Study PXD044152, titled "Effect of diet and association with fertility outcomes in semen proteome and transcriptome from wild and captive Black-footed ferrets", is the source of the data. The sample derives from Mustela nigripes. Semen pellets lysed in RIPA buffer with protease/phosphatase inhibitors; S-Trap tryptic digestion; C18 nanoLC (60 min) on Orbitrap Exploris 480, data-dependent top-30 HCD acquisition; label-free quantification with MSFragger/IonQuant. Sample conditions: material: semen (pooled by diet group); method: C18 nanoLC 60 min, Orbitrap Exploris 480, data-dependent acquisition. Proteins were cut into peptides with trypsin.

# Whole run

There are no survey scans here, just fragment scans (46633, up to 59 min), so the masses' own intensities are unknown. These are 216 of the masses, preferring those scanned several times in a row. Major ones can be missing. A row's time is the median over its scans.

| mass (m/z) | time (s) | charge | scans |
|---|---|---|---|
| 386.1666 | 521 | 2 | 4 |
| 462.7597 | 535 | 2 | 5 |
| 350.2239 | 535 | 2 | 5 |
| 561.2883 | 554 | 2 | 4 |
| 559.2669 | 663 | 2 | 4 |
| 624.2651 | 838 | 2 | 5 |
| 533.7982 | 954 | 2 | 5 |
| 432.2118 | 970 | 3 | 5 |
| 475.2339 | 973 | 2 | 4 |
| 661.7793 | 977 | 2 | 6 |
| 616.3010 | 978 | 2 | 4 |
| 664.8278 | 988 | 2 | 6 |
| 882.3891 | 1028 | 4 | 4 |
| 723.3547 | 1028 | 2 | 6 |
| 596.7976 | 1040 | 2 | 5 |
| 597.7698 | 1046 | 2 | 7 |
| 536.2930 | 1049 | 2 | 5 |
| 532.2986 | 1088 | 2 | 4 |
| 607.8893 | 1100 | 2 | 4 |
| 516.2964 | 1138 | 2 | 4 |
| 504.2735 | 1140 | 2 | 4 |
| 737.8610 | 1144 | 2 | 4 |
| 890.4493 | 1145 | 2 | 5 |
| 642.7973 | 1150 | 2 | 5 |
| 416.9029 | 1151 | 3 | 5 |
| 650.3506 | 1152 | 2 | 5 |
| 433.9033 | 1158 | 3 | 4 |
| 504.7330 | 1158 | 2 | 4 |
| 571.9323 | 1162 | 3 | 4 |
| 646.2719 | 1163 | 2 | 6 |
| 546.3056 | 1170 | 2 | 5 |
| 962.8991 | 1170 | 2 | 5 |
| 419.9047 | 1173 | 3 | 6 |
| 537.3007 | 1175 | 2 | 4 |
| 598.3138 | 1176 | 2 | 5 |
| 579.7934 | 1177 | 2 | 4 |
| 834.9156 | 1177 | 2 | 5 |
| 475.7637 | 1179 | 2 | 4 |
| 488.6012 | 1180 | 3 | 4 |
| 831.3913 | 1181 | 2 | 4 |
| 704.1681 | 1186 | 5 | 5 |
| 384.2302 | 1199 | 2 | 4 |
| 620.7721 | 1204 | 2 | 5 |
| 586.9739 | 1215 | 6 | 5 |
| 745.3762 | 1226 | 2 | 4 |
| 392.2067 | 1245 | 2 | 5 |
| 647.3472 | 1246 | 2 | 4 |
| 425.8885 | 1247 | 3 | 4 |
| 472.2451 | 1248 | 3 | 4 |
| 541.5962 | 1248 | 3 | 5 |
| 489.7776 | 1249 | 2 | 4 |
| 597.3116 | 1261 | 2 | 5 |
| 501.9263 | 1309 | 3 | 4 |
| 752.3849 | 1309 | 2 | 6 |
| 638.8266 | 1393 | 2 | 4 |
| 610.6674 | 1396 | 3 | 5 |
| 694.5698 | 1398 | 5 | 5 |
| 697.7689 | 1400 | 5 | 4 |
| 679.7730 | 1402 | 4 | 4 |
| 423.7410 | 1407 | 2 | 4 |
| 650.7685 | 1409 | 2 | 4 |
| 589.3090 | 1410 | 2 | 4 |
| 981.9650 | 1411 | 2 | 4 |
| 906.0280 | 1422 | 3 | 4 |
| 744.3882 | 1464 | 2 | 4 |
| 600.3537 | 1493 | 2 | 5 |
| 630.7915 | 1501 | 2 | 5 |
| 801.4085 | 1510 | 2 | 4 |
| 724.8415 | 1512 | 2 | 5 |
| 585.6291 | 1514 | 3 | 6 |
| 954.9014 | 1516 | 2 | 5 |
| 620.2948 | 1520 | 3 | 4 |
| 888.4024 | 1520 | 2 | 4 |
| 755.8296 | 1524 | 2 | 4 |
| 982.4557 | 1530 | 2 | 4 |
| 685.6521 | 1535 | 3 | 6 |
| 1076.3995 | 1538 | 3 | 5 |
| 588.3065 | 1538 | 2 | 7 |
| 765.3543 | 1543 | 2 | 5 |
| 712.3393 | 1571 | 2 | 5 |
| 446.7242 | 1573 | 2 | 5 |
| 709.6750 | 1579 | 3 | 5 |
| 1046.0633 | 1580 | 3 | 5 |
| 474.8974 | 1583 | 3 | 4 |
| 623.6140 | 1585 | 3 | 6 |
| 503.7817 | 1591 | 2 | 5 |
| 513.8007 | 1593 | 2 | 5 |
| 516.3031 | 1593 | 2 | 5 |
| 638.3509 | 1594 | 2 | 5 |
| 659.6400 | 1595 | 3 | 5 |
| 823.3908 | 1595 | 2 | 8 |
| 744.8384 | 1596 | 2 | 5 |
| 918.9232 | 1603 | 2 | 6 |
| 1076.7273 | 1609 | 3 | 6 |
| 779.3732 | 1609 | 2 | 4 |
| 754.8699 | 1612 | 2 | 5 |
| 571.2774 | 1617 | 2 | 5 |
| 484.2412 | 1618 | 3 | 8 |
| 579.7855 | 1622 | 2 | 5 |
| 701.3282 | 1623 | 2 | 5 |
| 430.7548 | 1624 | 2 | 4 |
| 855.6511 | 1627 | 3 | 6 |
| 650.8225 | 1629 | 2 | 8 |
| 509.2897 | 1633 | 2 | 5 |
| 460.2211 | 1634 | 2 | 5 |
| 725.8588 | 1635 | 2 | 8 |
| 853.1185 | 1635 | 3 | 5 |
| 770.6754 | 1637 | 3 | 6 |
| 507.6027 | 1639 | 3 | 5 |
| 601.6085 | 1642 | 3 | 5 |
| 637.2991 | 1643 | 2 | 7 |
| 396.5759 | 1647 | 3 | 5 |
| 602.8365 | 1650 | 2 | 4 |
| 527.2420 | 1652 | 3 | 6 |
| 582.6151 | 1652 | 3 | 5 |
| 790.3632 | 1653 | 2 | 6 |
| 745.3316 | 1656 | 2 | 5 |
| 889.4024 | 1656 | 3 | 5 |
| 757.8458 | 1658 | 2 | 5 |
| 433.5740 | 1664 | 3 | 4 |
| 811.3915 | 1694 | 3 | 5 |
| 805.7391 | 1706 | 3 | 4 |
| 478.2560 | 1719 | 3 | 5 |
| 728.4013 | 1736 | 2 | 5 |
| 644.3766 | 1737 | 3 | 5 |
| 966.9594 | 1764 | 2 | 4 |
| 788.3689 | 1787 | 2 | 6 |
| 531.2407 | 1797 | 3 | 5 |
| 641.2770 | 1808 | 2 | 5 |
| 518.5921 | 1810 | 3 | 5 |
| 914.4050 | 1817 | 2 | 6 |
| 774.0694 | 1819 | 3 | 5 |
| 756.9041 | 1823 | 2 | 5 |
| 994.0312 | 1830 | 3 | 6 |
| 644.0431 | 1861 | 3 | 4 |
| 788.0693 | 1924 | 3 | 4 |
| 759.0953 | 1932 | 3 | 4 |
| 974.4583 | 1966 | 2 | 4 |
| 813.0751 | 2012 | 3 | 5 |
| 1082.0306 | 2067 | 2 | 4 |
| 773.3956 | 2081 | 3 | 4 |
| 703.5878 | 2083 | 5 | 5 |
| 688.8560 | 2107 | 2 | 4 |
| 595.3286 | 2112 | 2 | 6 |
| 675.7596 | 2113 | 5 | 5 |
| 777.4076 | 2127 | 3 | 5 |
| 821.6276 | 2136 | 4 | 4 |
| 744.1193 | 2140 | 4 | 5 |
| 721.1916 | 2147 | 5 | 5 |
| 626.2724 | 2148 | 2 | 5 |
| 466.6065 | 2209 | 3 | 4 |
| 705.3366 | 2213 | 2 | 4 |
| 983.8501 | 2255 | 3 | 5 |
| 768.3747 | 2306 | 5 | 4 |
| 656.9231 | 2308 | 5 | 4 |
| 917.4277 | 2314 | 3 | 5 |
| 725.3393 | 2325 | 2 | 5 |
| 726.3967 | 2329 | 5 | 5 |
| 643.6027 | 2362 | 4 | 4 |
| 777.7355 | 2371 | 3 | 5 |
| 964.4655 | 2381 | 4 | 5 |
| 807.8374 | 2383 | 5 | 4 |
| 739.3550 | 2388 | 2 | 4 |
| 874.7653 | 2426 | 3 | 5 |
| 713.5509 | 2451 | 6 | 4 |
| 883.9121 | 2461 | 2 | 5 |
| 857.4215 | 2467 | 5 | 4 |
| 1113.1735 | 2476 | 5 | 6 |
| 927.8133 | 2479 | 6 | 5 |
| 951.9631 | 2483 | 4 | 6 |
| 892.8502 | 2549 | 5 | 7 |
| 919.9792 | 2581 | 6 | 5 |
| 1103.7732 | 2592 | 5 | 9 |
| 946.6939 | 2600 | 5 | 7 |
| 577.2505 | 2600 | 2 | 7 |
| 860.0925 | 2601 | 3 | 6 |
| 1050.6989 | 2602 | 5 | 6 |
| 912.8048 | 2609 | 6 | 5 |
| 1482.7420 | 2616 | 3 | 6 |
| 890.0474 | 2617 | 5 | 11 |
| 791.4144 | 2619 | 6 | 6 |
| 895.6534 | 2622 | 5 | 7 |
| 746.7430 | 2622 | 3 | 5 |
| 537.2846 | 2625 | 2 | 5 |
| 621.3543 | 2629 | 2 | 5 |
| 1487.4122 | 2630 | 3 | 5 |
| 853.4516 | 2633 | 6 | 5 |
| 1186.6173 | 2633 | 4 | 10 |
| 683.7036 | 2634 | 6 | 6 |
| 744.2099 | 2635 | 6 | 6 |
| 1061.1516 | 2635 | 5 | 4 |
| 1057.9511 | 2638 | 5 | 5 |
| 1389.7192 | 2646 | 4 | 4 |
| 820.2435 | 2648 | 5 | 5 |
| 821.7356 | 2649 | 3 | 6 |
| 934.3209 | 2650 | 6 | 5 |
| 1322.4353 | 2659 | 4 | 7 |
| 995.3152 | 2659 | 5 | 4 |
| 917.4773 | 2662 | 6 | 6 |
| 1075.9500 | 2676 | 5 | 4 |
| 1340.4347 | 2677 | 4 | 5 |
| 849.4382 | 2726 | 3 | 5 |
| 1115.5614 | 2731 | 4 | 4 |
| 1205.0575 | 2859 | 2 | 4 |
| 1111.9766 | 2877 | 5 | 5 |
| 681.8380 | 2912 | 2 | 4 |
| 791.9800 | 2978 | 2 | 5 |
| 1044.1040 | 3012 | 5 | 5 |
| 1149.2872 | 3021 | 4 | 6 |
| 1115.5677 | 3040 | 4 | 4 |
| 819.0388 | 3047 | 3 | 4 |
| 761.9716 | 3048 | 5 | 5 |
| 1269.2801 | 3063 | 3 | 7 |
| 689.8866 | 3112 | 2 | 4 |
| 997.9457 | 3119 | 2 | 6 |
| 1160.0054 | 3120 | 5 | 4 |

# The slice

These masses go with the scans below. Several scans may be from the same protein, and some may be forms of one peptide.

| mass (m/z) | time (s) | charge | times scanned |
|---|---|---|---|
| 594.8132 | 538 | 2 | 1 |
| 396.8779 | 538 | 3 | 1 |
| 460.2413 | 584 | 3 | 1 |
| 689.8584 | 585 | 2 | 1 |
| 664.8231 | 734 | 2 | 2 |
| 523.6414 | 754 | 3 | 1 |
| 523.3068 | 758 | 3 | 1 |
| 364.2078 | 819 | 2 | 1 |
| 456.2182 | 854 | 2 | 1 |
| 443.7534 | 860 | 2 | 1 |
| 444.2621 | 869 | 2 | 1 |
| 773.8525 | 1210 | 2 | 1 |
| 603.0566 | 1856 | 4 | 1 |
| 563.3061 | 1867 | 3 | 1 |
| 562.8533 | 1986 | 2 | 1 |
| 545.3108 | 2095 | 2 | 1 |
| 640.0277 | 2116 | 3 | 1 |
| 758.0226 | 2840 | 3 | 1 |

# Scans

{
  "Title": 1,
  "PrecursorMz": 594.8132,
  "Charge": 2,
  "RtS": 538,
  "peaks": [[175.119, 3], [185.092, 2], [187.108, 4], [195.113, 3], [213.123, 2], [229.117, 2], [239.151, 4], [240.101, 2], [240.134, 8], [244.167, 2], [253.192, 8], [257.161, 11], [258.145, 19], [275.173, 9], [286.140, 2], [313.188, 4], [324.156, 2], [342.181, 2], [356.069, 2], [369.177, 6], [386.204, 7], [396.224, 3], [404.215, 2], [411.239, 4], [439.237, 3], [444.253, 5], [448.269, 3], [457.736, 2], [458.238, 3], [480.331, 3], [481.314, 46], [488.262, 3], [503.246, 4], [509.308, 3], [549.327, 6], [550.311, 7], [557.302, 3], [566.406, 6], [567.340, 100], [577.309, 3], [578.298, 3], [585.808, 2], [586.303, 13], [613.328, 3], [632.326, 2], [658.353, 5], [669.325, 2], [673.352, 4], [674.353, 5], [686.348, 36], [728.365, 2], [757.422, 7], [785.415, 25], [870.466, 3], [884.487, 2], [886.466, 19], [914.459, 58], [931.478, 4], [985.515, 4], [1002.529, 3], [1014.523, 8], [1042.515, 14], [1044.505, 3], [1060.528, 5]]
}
Ion assignments: y2 275.173 | y3 404.215 | y5 632.326 | y7^2+ 444.253 | y8 1002.529 | b2 187.108 | b4 458.238 | b5 557.302 | b6 686.348 | b7 785.415 | b8 914.459 | b8^2+ 457.736 | b9 1042.515 | y2-18 257.161 | y2-17 258.145 | y3-18 386.204 | y7-17 870.466 | y8-17 985.515 | b6-17 669.325 | a6 658.353 | a7 757.422 | a8 886.466 | a9 1014.523 | parent-18^2+ 585.808 | parent-17^2+ 586.303
Candidate: SVDRVEVEQK
Certainty: 0.99
Source protein: TSC22 domain family protein 4 isoform X1 (LOC101693490, A0A8U0RU45, Mustela putorius)

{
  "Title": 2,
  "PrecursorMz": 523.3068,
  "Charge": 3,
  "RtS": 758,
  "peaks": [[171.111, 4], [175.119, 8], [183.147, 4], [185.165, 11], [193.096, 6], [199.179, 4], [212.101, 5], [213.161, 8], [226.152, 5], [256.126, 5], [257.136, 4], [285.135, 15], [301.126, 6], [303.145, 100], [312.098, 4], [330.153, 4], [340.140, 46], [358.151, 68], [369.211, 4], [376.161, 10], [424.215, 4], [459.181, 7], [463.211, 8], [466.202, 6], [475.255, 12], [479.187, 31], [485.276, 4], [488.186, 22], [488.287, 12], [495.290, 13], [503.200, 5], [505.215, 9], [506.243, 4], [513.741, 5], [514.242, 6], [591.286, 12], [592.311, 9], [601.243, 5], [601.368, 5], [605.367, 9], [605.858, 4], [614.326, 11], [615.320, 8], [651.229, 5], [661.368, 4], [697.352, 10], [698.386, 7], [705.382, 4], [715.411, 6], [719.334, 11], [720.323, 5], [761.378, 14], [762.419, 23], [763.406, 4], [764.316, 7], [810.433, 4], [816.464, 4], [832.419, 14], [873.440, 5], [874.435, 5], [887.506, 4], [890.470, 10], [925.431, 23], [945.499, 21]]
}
Ion assignments: y9 887.506 | y12^2+ 605.367 | y13-17^2+ 661.368
Candidate: TKEPPKAADAVTLVK
Certainty: 0.60
Source protein: TSC22 domain family protein 4 isoform X1 (LOC101693490, A0A8U0RU45, Mustela putorius), if the peptide is right

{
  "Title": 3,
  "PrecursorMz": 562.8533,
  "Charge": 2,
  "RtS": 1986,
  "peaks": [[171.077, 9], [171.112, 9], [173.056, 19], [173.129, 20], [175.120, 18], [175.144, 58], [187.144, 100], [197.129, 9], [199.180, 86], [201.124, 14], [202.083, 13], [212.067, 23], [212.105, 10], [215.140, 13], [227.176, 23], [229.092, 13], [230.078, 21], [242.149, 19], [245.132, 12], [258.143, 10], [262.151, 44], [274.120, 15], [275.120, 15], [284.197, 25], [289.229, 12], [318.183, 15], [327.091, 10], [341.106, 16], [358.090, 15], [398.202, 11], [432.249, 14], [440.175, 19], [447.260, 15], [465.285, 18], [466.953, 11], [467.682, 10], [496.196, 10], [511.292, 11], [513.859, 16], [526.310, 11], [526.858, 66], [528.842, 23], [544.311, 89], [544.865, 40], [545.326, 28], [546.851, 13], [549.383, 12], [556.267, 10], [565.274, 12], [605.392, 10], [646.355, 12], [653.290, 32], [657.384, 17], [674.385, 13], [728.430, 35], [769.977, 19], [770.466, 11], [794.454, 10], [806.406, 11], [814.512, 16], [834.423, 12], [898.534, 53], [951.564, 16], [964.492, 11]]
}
Ion assignments: y4 447.260 | y5 544.311 | y6 657.384 | y7 728.430 | y9 898.534 | b2 227.176 | b3 284.197 | y2-17 258.143 | a2 199.180 | int. GIA 242.149 | int. PTAQ 398.202
Candidate: LIGIALPTAQK
Certainty: 0.85
Source protein: Coiled-coil domain-containing protein 183 (CCDC183, M3YI73, Mustela putorius)

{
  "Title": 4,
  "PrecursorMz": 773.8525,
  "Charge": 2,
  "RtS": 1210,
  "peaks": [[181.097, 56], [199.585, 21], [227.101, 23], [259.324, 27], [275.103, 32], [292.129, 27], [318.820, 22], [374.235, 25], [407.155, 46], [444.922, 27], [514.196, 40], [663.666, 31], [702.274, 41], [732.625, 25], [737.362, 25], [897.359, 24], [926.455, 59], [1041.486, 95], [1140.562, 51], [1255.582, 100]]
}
Ion assignments: y8 926.455 | y9 1041.486 | y10 1140.562 | y11 1255.582 | b2 292.129 | b3 407.155 | b2-17 275.103
Candidate: YQDVDSETFVSTR
Certainty: 0.90
Source protein: Threonine synthase-like 1 (THNSL1, M3Z6G9, Mustela putorius)

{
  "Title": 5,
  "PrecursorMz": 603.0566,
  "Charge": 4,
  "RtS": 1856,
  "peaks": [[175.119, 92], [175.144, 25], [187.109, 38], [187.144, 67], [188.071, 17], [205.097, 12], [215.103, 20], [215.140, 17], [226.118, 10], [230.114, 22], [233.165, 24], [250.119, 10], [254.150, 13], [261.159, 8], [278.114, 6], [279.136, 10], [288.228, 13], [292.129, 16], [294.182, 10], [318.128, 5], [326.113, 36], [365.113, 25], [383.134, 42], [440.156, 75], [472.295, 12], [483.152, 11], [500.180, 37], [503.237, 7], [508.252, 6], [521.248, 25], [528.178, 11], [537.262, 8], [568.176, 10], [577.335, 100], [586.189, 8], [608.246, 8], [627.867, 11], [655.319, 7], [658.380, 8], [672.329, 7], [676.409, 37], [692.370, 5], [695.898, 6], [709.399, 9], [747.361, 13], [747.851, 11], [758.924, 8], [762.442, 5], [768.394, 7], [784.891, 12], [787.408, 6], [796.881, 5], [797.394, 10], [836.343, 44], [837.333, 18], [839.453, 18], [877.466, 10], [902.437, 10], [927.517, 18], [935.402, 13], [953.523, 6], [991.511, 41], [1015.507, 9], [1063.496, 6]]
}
Ion assignments: y2 294.182 | y4 537.262 | y6 787.408 | y7 902.437 | y8 1015.507 | y11^2+ 672.329 | y13^2+ 784.891 | b2 261.159 | b5 655.319 | b6 768.394 | b7 839.453 | a2 233.165
Candidate: FLQEHLAPQAQEIDHINEFK at M+2
Certainty: 0.90
Source protein: Isovaleryl-CoA dehydrogenase, mitochondrial (IVD, M3YAQ9, Mustela putorius)

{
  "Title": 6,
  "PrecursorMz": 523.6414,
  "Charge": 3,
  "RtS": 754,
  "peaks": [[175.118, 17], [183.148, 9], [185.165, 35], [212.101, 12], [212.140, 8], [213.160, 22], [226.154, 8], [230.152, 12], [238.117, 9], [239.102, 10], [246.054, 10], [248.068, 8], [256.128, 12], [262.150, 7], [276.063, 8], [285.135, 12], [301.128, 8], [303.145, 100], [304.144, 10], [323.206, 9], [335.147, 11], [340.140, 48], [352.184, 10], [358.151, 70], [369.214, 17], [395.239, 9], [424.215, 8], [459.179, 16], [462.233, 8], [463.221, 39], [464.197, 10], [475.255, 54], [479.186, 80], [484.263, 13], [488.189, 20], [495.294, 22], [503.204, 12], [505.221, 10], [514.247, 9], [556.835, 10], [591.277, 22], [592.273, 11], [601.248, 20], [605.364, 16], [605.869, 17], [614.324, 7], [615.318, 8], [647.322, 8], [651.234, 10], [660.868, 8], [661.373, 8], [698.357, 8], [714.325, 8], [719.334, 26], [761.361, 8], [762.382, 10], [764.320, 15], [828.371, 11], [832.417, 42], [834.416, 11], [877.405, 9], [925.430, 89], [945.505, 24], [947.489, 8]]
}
Ion assignments: y11^2+ 556.835 | y12^2+ 605.364 | b2 230.152 | y13-18^2+ 660.868 | y13-17^2+ 661.373 | b2-18 212.140 | y12^2+ M+1 605.869
Candidate: TKEPPKAADAVTLVK at M+1
Certainty: 0.45
Other possibilities: PLTGLTRNLSRNAR (0.05)
Source protein: TSC22 domain family protein 4 isoform X1 (LOC101693490, A0A8U0RU45, Mustela putorius), if the peptide is right

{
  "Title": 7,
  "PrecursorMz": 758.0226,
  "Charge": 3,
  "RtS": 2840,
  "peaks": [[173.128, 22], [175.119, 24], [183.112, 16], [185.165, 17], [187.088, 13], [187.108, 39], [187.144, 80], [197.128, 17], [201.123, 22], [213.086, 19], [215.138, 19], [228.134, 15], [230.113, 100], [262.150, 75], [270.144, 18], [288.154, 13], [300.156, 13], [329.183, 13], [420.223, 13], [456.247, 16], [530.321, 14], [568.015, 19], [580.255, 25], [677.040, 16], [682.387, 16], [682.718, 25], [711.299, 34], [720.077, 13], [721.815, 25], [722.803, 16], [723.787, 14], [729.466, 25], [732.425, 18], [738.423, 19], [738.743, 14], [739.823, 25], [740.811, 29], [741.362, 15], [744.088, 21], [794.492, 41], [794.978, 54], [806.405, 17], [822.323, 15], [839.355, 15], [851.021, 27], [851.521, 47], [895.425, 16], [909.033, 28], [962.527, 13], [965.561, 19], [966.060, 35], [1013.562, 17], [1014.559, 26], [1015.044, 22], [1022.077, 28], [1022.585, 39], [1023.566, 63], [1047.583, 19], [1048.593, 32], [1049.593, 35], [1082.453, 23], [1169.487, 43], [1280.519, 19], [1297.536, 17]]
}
Ion assignments: y3 420.223 | y4 580.255 | y5 711.299 | y6 839.355 | y8 1082.453 | y9 1169.487 | y10 1297.536 | b2 187.108 | y6-17 822.323 | y10-17 1280.519 | b5-18 456.247
Candidate: SVSSLMVSALQSGWQMC[Carbamidomethyl]SWK
Certainty: 0.90
Source protein: TSC22 domain family protein 4 isoform X1 (LOC101693490, A0A8U0RU45, Mustela putorius)

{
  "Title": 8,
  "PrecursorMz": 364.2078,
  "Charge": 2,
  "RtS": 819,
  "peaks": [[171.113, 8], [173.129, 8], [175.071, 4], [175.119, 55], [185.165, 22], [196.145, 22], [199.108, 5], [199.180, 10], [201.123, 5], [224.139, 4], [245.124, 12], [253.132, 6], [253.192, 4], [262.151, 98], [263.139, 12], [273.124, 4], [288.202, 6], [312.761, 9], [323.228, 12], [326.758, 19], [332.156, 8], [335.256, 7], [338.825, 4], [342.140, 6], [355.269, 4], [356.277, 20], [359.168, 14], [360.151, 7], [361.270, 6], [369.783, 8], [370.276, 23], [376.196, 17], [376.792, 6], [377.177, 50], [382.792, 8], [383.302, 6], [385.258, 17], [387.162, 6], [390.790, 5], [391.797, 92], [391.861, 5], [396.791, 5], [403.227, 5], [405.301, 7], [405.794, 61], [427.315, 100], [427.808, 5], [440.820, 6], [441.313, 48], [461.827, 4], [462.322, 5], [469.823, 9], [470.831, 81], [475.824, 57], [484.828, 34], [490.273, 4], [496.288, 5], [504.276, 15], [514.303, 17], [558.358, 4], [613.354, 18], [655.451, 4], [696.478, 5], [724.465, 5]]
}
Ion assignments: no ion series assigned
Candidate: no confident match

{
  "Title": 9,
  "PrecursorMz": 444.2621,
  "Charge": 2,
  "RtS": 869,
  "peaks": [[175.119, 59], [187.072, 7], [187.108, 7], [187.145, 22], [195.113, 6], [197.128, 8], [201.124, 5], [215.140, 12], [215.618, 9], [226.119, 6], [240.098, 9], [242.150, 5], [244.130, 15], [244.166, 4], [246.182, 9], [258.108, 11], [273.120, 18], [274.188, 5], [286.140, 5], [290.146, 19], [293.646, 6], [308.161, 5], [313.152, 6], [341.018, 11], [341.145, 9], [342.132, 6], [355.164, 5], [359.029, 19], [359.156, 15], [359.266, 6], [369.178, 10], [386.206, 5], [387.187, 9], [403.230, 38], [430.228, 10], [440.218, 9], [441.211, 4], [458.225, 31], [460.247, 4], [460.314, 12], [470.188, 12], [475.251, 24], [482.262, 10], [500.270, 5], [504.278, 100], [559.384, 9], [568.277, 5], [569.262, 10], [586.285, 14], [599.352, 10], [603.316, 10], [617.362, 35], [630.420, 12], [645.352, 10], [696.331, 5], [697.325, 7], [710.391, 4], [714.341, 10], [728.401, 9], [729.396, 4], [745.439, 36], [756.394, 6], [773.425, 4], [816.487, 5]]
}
Ion assignments: y2 246.182 | y3 359.266 | y4 460.314 | y5 559.384 | y6 630.420 | y7 745.439 | y8 816.487 | b3 258.108 | b3-18 240.098
Candidate: AADAVTLVK
Certainty: 0.90
Source protein: TSC22 domain family protein 4 isoform X1 (LOC101693490, A0A8U0RU45, Mustela putorius)

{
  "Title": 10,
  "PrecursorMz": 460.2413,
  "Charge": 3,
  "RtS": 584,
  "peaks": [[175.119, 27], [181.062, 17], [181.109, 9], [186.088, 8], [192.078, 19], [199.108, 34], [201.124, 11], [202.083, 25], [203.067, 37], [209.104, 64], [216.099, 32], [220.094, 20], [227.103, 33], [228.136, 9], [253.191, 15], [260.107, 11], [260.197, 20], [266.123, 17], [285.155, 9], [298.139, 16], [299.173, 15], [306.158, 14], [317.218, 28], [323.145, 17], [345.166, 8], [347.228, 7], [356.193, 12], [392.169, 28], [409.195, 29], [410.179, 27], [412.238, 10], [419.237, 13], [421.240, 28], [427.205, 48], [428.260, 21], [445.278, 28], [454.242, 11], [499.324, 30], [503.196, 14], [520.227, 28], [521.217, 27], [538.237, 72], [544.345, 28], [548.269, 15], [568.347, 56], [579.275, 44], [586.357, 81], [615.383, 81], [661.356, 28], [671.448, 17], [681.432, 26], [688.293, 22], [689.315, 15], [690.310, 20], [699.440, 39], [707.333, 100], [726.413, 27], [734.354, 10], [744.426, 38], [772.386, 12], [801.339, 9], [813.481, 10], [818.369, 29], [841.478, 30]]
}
Ion assignments: y2 260.197 | y3 317.218 | y4 445.278 | y5 544.345 | y6 615.383 | y7 744.426 | y8 841.478 | y8^2+ 421.240 | b2 209.104 | b3 266.123 | b4 323.145 | b5 410.179 | b6 538.237 | y7-18 726.413 | y8-18^2+ 412.238 | b5-18 392.169 | b6-18 520.227 | a2 181.109 | parent-18^3+ 454.242 | int. GGS 202.083 | int. VQG 285.155 | int. PEA 298.139 | int. AVQ 299.173 | int. AVQG 356.193
Candidate: AHGGSQPEAVQGLK
Certainty: 0.99
Source protein: TSC22 domain family protein 4 isoform X1 (LOC101693490, A0A8U0RU45, Mustela putorius)

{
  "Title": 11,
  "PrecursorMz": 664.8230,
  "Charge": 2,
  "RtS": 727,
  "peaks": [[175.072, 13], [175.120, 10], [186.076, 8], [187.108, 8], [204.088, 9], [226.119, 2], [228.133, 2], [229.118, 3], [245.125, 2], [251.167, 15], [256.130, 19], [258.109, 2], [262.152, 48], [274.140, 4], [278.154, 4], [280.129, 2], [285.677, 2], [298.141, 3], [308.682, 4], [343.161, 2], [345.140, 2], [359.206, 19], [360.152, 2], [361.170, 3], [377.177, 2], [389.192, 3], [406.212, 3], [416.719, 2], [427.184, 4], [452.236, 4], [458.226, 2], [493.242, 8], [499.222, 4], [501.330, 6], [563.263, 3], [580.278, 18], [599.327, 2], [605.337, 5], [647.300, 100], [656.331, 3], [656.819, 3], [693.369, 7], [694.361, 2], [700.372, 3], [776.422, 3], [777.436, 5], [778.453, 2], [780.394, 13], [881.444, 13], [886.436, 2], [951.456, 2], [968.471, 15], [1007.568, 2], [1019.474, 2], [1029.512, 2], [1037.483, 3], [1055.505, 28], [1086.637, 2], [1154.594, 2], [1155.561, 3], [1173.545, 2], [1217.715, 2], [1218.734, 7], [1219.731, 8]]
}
Ion assignments: y2 278.154 | y3 406.212 | y4 493.242 | y5 580.278 | y6 693.369 | y7 780.394 | y8 881.444 | y9 968.471 | y10 1055.505 | b2 175.072 | b3 274.140 | b4 361.170 | y9-17 951.456 | y10-18 1037.483 | b3-18 256.130 | b4-18 343.161
Candidate: SSVSSTSISSQMK
Certainty: 0.99
Source protein: TSC22 domain family protein 4 isoform X1 (LOC101693490, A0A8U0RU45, Mustela putorius)

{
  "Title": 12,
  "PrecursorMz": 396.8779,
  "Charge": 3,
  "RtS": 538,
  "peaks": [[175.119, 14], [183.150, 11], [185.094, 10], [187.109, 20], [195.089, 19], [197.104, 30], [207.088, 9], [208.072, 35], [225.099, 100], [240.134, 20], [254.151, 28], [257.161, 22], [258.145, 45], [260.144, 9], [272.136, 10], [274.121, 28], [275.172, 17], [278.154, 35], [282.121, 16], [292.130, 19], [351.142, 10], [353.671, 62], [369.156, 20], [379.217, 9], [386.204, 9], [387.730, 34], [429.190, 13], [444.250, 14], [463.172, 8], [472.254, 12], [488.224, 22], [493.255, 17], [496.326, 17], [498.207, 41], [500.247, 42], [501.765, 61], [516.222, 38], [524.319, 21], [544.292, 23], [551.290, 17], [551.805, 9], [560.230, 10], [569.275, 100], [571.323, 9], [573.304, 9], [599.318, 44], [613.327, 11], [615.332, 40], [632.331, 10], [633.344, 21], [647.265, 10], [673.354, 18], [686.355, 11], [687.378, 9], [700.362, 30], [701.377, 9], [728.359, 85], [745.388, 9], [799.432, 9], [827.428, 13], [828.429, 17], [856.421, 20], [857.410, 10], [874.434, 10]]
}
Same neutral mass as scan 1, at another charge and at about the same time. The peaks in common include scan 1's b2, b6, y2, y5 and y7^2+.
Ion assignments: y2 275.172 | y5 632.331 | y7^2+ 444.250 | y8^2+ 501.765 | y9^2+ 551.290 | b2 187.109 | b6 686.355 | y2-18 257.161 | y2-17 258.145 | y3-18 386.204 | y8-17^2+ 493.255
Candidate: SVDRVEVEQK
Certainty: 0.90
Source protein: TSC22 domain family protein 4 isoform X1 (LOC101693490, A0A8U0RU45, Mustela putorius)

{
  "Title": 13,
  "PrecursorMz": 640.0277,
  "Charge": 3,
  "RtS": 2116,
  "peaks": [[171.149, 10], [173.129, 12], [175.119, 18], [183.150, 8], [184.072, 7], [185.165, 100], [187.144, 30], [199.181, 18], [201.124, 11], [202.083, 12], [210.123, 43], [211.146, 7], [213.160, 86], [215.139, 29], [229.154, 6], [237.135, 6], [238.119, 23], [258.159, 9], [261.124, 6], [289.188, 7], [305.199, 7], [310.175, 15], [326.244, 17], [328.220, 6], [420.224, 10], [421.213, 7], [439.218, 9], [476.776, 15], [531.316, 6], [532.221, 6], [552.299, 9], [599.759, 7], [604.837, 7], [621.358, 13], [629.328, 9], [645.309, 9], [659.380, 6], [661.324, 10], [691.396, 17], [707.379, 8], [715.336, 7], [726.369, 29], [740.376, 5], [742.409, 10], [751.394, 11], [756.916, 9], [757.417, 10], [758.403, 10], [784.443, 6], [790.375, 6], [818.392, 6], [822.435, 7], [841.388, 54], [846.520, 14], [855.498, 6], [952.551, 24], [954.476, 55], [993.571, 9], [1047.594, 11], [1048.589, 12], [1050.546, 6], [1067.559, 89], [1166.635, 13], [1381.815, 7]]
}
Ion assignments: no ion series assigned
Candidate: not identified

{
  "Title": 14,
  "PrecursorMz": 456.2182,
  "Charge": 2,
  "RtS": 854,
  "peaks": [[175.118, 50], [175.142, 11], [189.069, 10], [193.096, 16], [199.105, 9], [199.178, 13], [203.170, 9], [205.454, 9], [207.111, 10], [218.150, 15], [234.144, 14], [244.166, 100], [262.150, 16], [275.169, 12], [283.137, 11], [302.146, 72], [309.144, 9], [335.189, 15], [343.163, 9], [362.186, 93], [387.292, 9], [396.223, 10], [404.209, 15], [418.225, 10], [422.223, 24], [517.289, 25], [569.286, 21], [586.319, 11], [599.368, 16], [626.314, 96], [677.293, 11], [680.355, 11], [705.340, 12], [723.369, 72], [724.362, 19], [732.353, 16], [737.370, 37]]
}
Ion assignments: y2 234.144 | y3 335.189 | y4 422.223 | y5 569.286 | y6 626.314 | y7 723.369 | y7^2+ 362.186 | b2 189.069 | y4-18 404.209
Candidate: GMPGFSTSK
Certainty: 0.99
Source protein: Isovaleryl-CoA dehydrogenase, mitochondrial (IVD, M3YAQ9, Mustela putorius)

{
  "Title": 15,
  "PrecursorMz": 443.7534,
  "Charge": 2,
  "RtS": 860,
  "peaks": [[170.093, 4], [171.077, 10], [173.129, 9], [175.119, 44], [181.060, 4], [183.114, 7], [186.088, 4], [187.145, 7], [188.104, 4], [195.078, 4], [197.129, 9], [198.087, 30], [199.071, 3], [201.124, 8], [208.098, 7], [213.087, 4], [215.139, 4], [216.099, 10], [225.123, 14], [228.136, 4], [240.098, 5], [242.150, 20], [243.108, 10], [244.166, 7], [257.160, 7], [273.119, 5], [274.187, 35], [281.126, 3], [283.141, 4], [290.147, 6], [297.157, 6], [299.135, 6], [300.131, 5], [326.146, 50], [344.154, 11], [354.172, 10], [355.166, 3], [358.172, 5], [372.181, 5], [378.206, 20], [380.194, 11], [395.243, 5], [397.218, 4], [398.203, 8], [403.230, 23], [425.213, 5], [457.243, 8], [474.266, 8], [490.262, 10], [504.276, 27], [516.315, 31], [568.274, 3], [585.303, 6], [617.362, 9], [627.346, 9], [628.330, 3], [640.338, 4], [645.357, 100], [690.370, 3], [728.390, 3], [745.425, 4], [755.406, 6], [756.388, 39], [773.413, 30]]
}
Ion assignments: y1 175.119 | y2 274.187 | y3 403.230 | y4 516.315 | y5 645.357 | y6 773.413 | b2 242.150 | y2-17 257.160 | y5-18 627.346 | y5-17 628.330 | y6-18 755.406 | y6-17 756.388 | y6-18^2+ 378.206 | b2-17 225.123
Candidate: LQELEVR
Certainty: 0.99
Source protein: NADH dehydrogenase [ubiquinone] 1 beta subcomplex subunit 5, mitochondrial (NDUFB5, M3Z0J6, Mustela putorius)
Likely interfering peptide: KNDVQQLTLDR (3+, m/z 443.91): y2 290.147 | b3 358.172 | b4 457.243 | y4 504.276 | b5 585.303 | y5 617.362 | y6 745.425

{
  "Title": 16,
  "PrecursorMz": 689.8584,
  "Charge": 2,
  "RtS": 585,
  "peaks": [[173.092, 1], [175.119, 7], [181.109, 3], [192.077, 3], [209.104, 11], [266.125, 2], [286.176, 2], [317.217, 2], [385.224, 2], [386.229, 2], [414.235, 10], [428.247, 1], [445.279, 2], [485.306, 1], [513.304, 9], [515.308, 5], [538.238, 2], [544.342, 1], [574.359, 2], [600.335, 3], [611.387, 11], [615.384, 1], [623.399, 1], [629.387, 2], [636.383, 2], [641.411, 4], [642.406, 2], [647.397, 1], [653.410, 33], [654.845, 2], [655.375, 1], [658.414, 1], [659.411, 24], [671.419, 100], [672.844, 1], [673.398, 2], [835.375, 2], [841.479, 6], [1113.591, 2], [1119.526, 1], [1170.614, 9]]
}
Same neutral mass as scan 10, in a different charge state and at about the same time. Recurring here: that scan's b2, b3, b6, y3, y4, y5, y6 and y8.
Ion assignments: y3 317.217 | y4 445.279 | y5 544.342 | y6 615.384 | y8 841.479 | y11 1113.591 | y12 1170.614 | b2 209.104 | b3 266.125 | b6 538.238 | b9 835.375 | b12 1119.526 | y4-17 428.247 | a2 181.109
Candidate: AHGGSQPEAVQGLK
Certainty: 0.99
Source protein: TSC22 domain family protein 4 isoform X1 (LOC101693490, A0A8U0RU45, Mustela putorius)

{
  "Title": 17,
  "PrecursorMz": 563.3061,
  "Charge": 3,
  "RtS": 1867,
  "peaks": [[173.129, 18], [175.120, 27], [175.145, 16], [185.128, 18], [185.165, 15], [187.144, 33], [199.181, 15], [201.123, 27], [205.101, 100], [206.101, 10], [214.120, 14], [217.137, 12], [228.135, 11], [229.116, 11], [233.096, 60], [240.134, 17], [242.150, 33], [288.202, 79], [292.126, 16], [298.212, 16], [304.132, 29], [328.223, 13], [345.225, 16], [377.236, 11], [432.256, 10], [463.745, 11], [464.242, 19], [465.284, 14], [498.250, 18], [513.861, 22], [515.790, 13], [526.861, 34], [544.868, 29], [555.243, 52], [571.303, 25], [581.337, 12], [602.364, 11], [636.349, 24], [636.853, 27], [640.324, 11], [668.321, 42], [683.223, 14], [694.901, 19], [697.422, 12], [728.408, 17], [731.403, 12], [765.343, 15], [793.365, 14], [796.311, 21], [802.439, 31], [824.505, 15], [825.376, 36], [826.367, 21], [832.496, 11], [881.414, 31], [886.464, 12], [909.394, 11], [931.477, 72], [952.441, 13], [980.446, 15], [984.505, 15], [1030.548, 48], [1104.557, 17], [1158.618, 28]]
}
Ion assignments: y1 175.120 | y2 288.202 | y5 602.364 | y6 731.403 | y7 802.439 | y8 931.477 | y9 1030.548 | y9^2+ 515.790 | y10 1158.618 | y11^2+ 636.349 | y13^2+ 728.408 | b2 233.096 | b3 304.132 | b8 886.464 | y10-17^2+ 571.303 | a2 205.101 | int. AIL 298.212 | y11^2+ M+1 636.853
Candidate: TMAILQVEAEKADLR
Certainty: 0.99
Source protein: NADH dehydrogenase [ubiquinone] 1 beta subcomplex subunit 5, mitochondrial (NDUFB5, M3Z0J6, Mustela putorius)

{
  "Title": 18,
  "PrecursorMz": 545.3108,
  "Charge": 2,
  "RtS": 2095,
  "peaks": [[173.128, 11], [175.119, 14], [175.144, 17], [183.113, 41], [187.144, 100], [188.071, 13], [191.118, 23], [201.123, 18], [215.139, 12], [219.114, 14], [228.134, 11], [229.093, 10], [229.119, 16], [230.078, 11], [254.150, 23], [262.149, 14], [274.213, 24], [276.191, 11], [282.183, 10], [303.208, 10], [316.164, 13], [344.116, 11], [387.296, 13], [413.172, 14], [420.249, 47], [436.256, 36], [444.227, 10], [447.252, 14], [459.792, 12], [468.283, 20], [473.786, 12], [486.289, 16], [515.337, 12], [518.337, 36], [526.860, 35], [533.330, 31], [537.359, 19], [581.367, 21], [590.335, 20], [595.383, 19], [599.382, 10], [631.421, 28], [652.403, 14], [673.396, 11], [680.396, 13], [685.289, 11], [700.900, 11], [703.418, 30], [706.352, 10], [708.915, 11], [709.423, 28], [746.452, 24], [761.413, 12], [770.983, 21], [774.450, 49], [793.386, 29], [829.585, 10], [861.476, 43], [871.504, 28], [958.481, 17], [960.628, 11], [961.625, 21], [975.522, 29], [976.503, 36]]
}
Ion assignments: y5 590.335 | y6 703.418 | y7 774.450 | y8 871.504 | y8^2+ 436.256 | b2 219.114 | b3 316.164 | a2 191.118
Candidate: FAPAIMQALK
Certainty: 0.90
Source protein: Threonine synthase-like 1 (THNSL1, M3Z6G9, Mustela putorius)

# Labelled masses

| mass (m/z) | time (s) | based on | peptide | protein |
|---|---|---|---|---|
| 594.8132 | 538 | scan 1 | SVDRVEVEQK | TSC22 domain family protein 4 isoform X1 (A0A8U0RU45) |
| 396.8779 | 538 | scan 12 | SVDRVEVEQK | TSC22 domain family protein 4 isoform X1 (A0A8U0RU45) |
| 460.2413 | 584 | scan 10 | AHGGSQPEAVQGLK | TSC22 domain family protein 4 isoform X1 (A0A8U0RU45) |
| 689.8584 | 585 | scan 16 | AHGGSQPEAVQGLK | TSC22 domain family protein 4 isoform X1 (A0A8U0RU45) |
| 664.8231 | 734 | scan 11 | SSVSSTSISSQMK | TSC22 domain family protein 4 isoform X1 (A0A8U0RU45) |
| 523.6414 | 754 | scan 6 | TKEPPKAADAVTLVK at M+1 (only a guess) | TSC22 domain family protein 4 isoform X1 (A0A8U0RU45), if the peptide is right |
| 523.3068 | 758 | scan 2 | TKEPPKAADAVTLVK (uncertain) | TSC22 domain family protein 4 isoform X1 (A0A8U0RU45), if the peptide is right |
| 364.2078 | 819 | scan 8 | unassigned | - |
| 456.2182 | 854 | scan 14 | GMPGFSTSK | IVD |
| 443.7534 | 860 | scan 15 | LQELEVR | NDUFB5 |
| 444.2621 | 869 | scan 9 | AADAVTLVK | TSC22 domain family protein 4 isoform X1 (A0A8U0RU45) |
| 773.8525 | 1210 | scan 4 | YQDVDSETFVSTR | THNSL1 |
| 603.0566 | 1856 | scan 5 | FLQEHLAPQAQEIDHINEFK at M+2 | IVD |
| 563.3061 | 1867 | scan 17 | TMAILQVEAEKADLR | NDUFB5 |
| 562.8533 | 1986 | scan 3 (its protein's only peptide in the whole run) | LIGIALPTAQK | CCDC183 (rests on one peptide) |
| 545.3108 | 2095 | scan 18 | FAPAIMQALK | THNSL1 |
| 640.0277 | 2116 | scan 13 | unassigned | - |
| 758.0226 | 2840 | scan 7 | SVSSLMVSALQSGWQMC[Carbamidomethyl]SWK | TSC22 domain family protein 4 isoform X1 (A0A8U0RU45) |

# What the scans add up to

- Scans 1, 7, 9, 10, 11, 12 and 16: 5 peptides of TSC22 domain family protein 4 isoform X1 (LOC101693490, A0A8U0RU45, Mustela putorius). These scans cover residues 379-397, 413-445 and 489-502 of its 509 residues. Scans 2 and 6 may belong here too.
- Scans 4 and 18: 2 peptides of Threonine synthase-like 1 (THNSL1, M3Z6G9, Mustela putorius). These scans cover residues 223-235 and 671-680 of its 743 residues.
- Scans 5 and 14: 2 peptides of Isovaleryl-CoA dehydrogenase, mitochondrial (IVD, M3YAQ9, Mustela putorius). These scans cover residues 59-78 and 233-241 of its 426 residues.
- Scans 15 and 17: 2 peptides of NADH dehydrogenase [ubiquinone] 1 beta subcomplex subunit 5, mitochondrial (NDUFB5, M3Z0J6, Mustela putorius). These scans cover residues 189-210 of its 242 residues.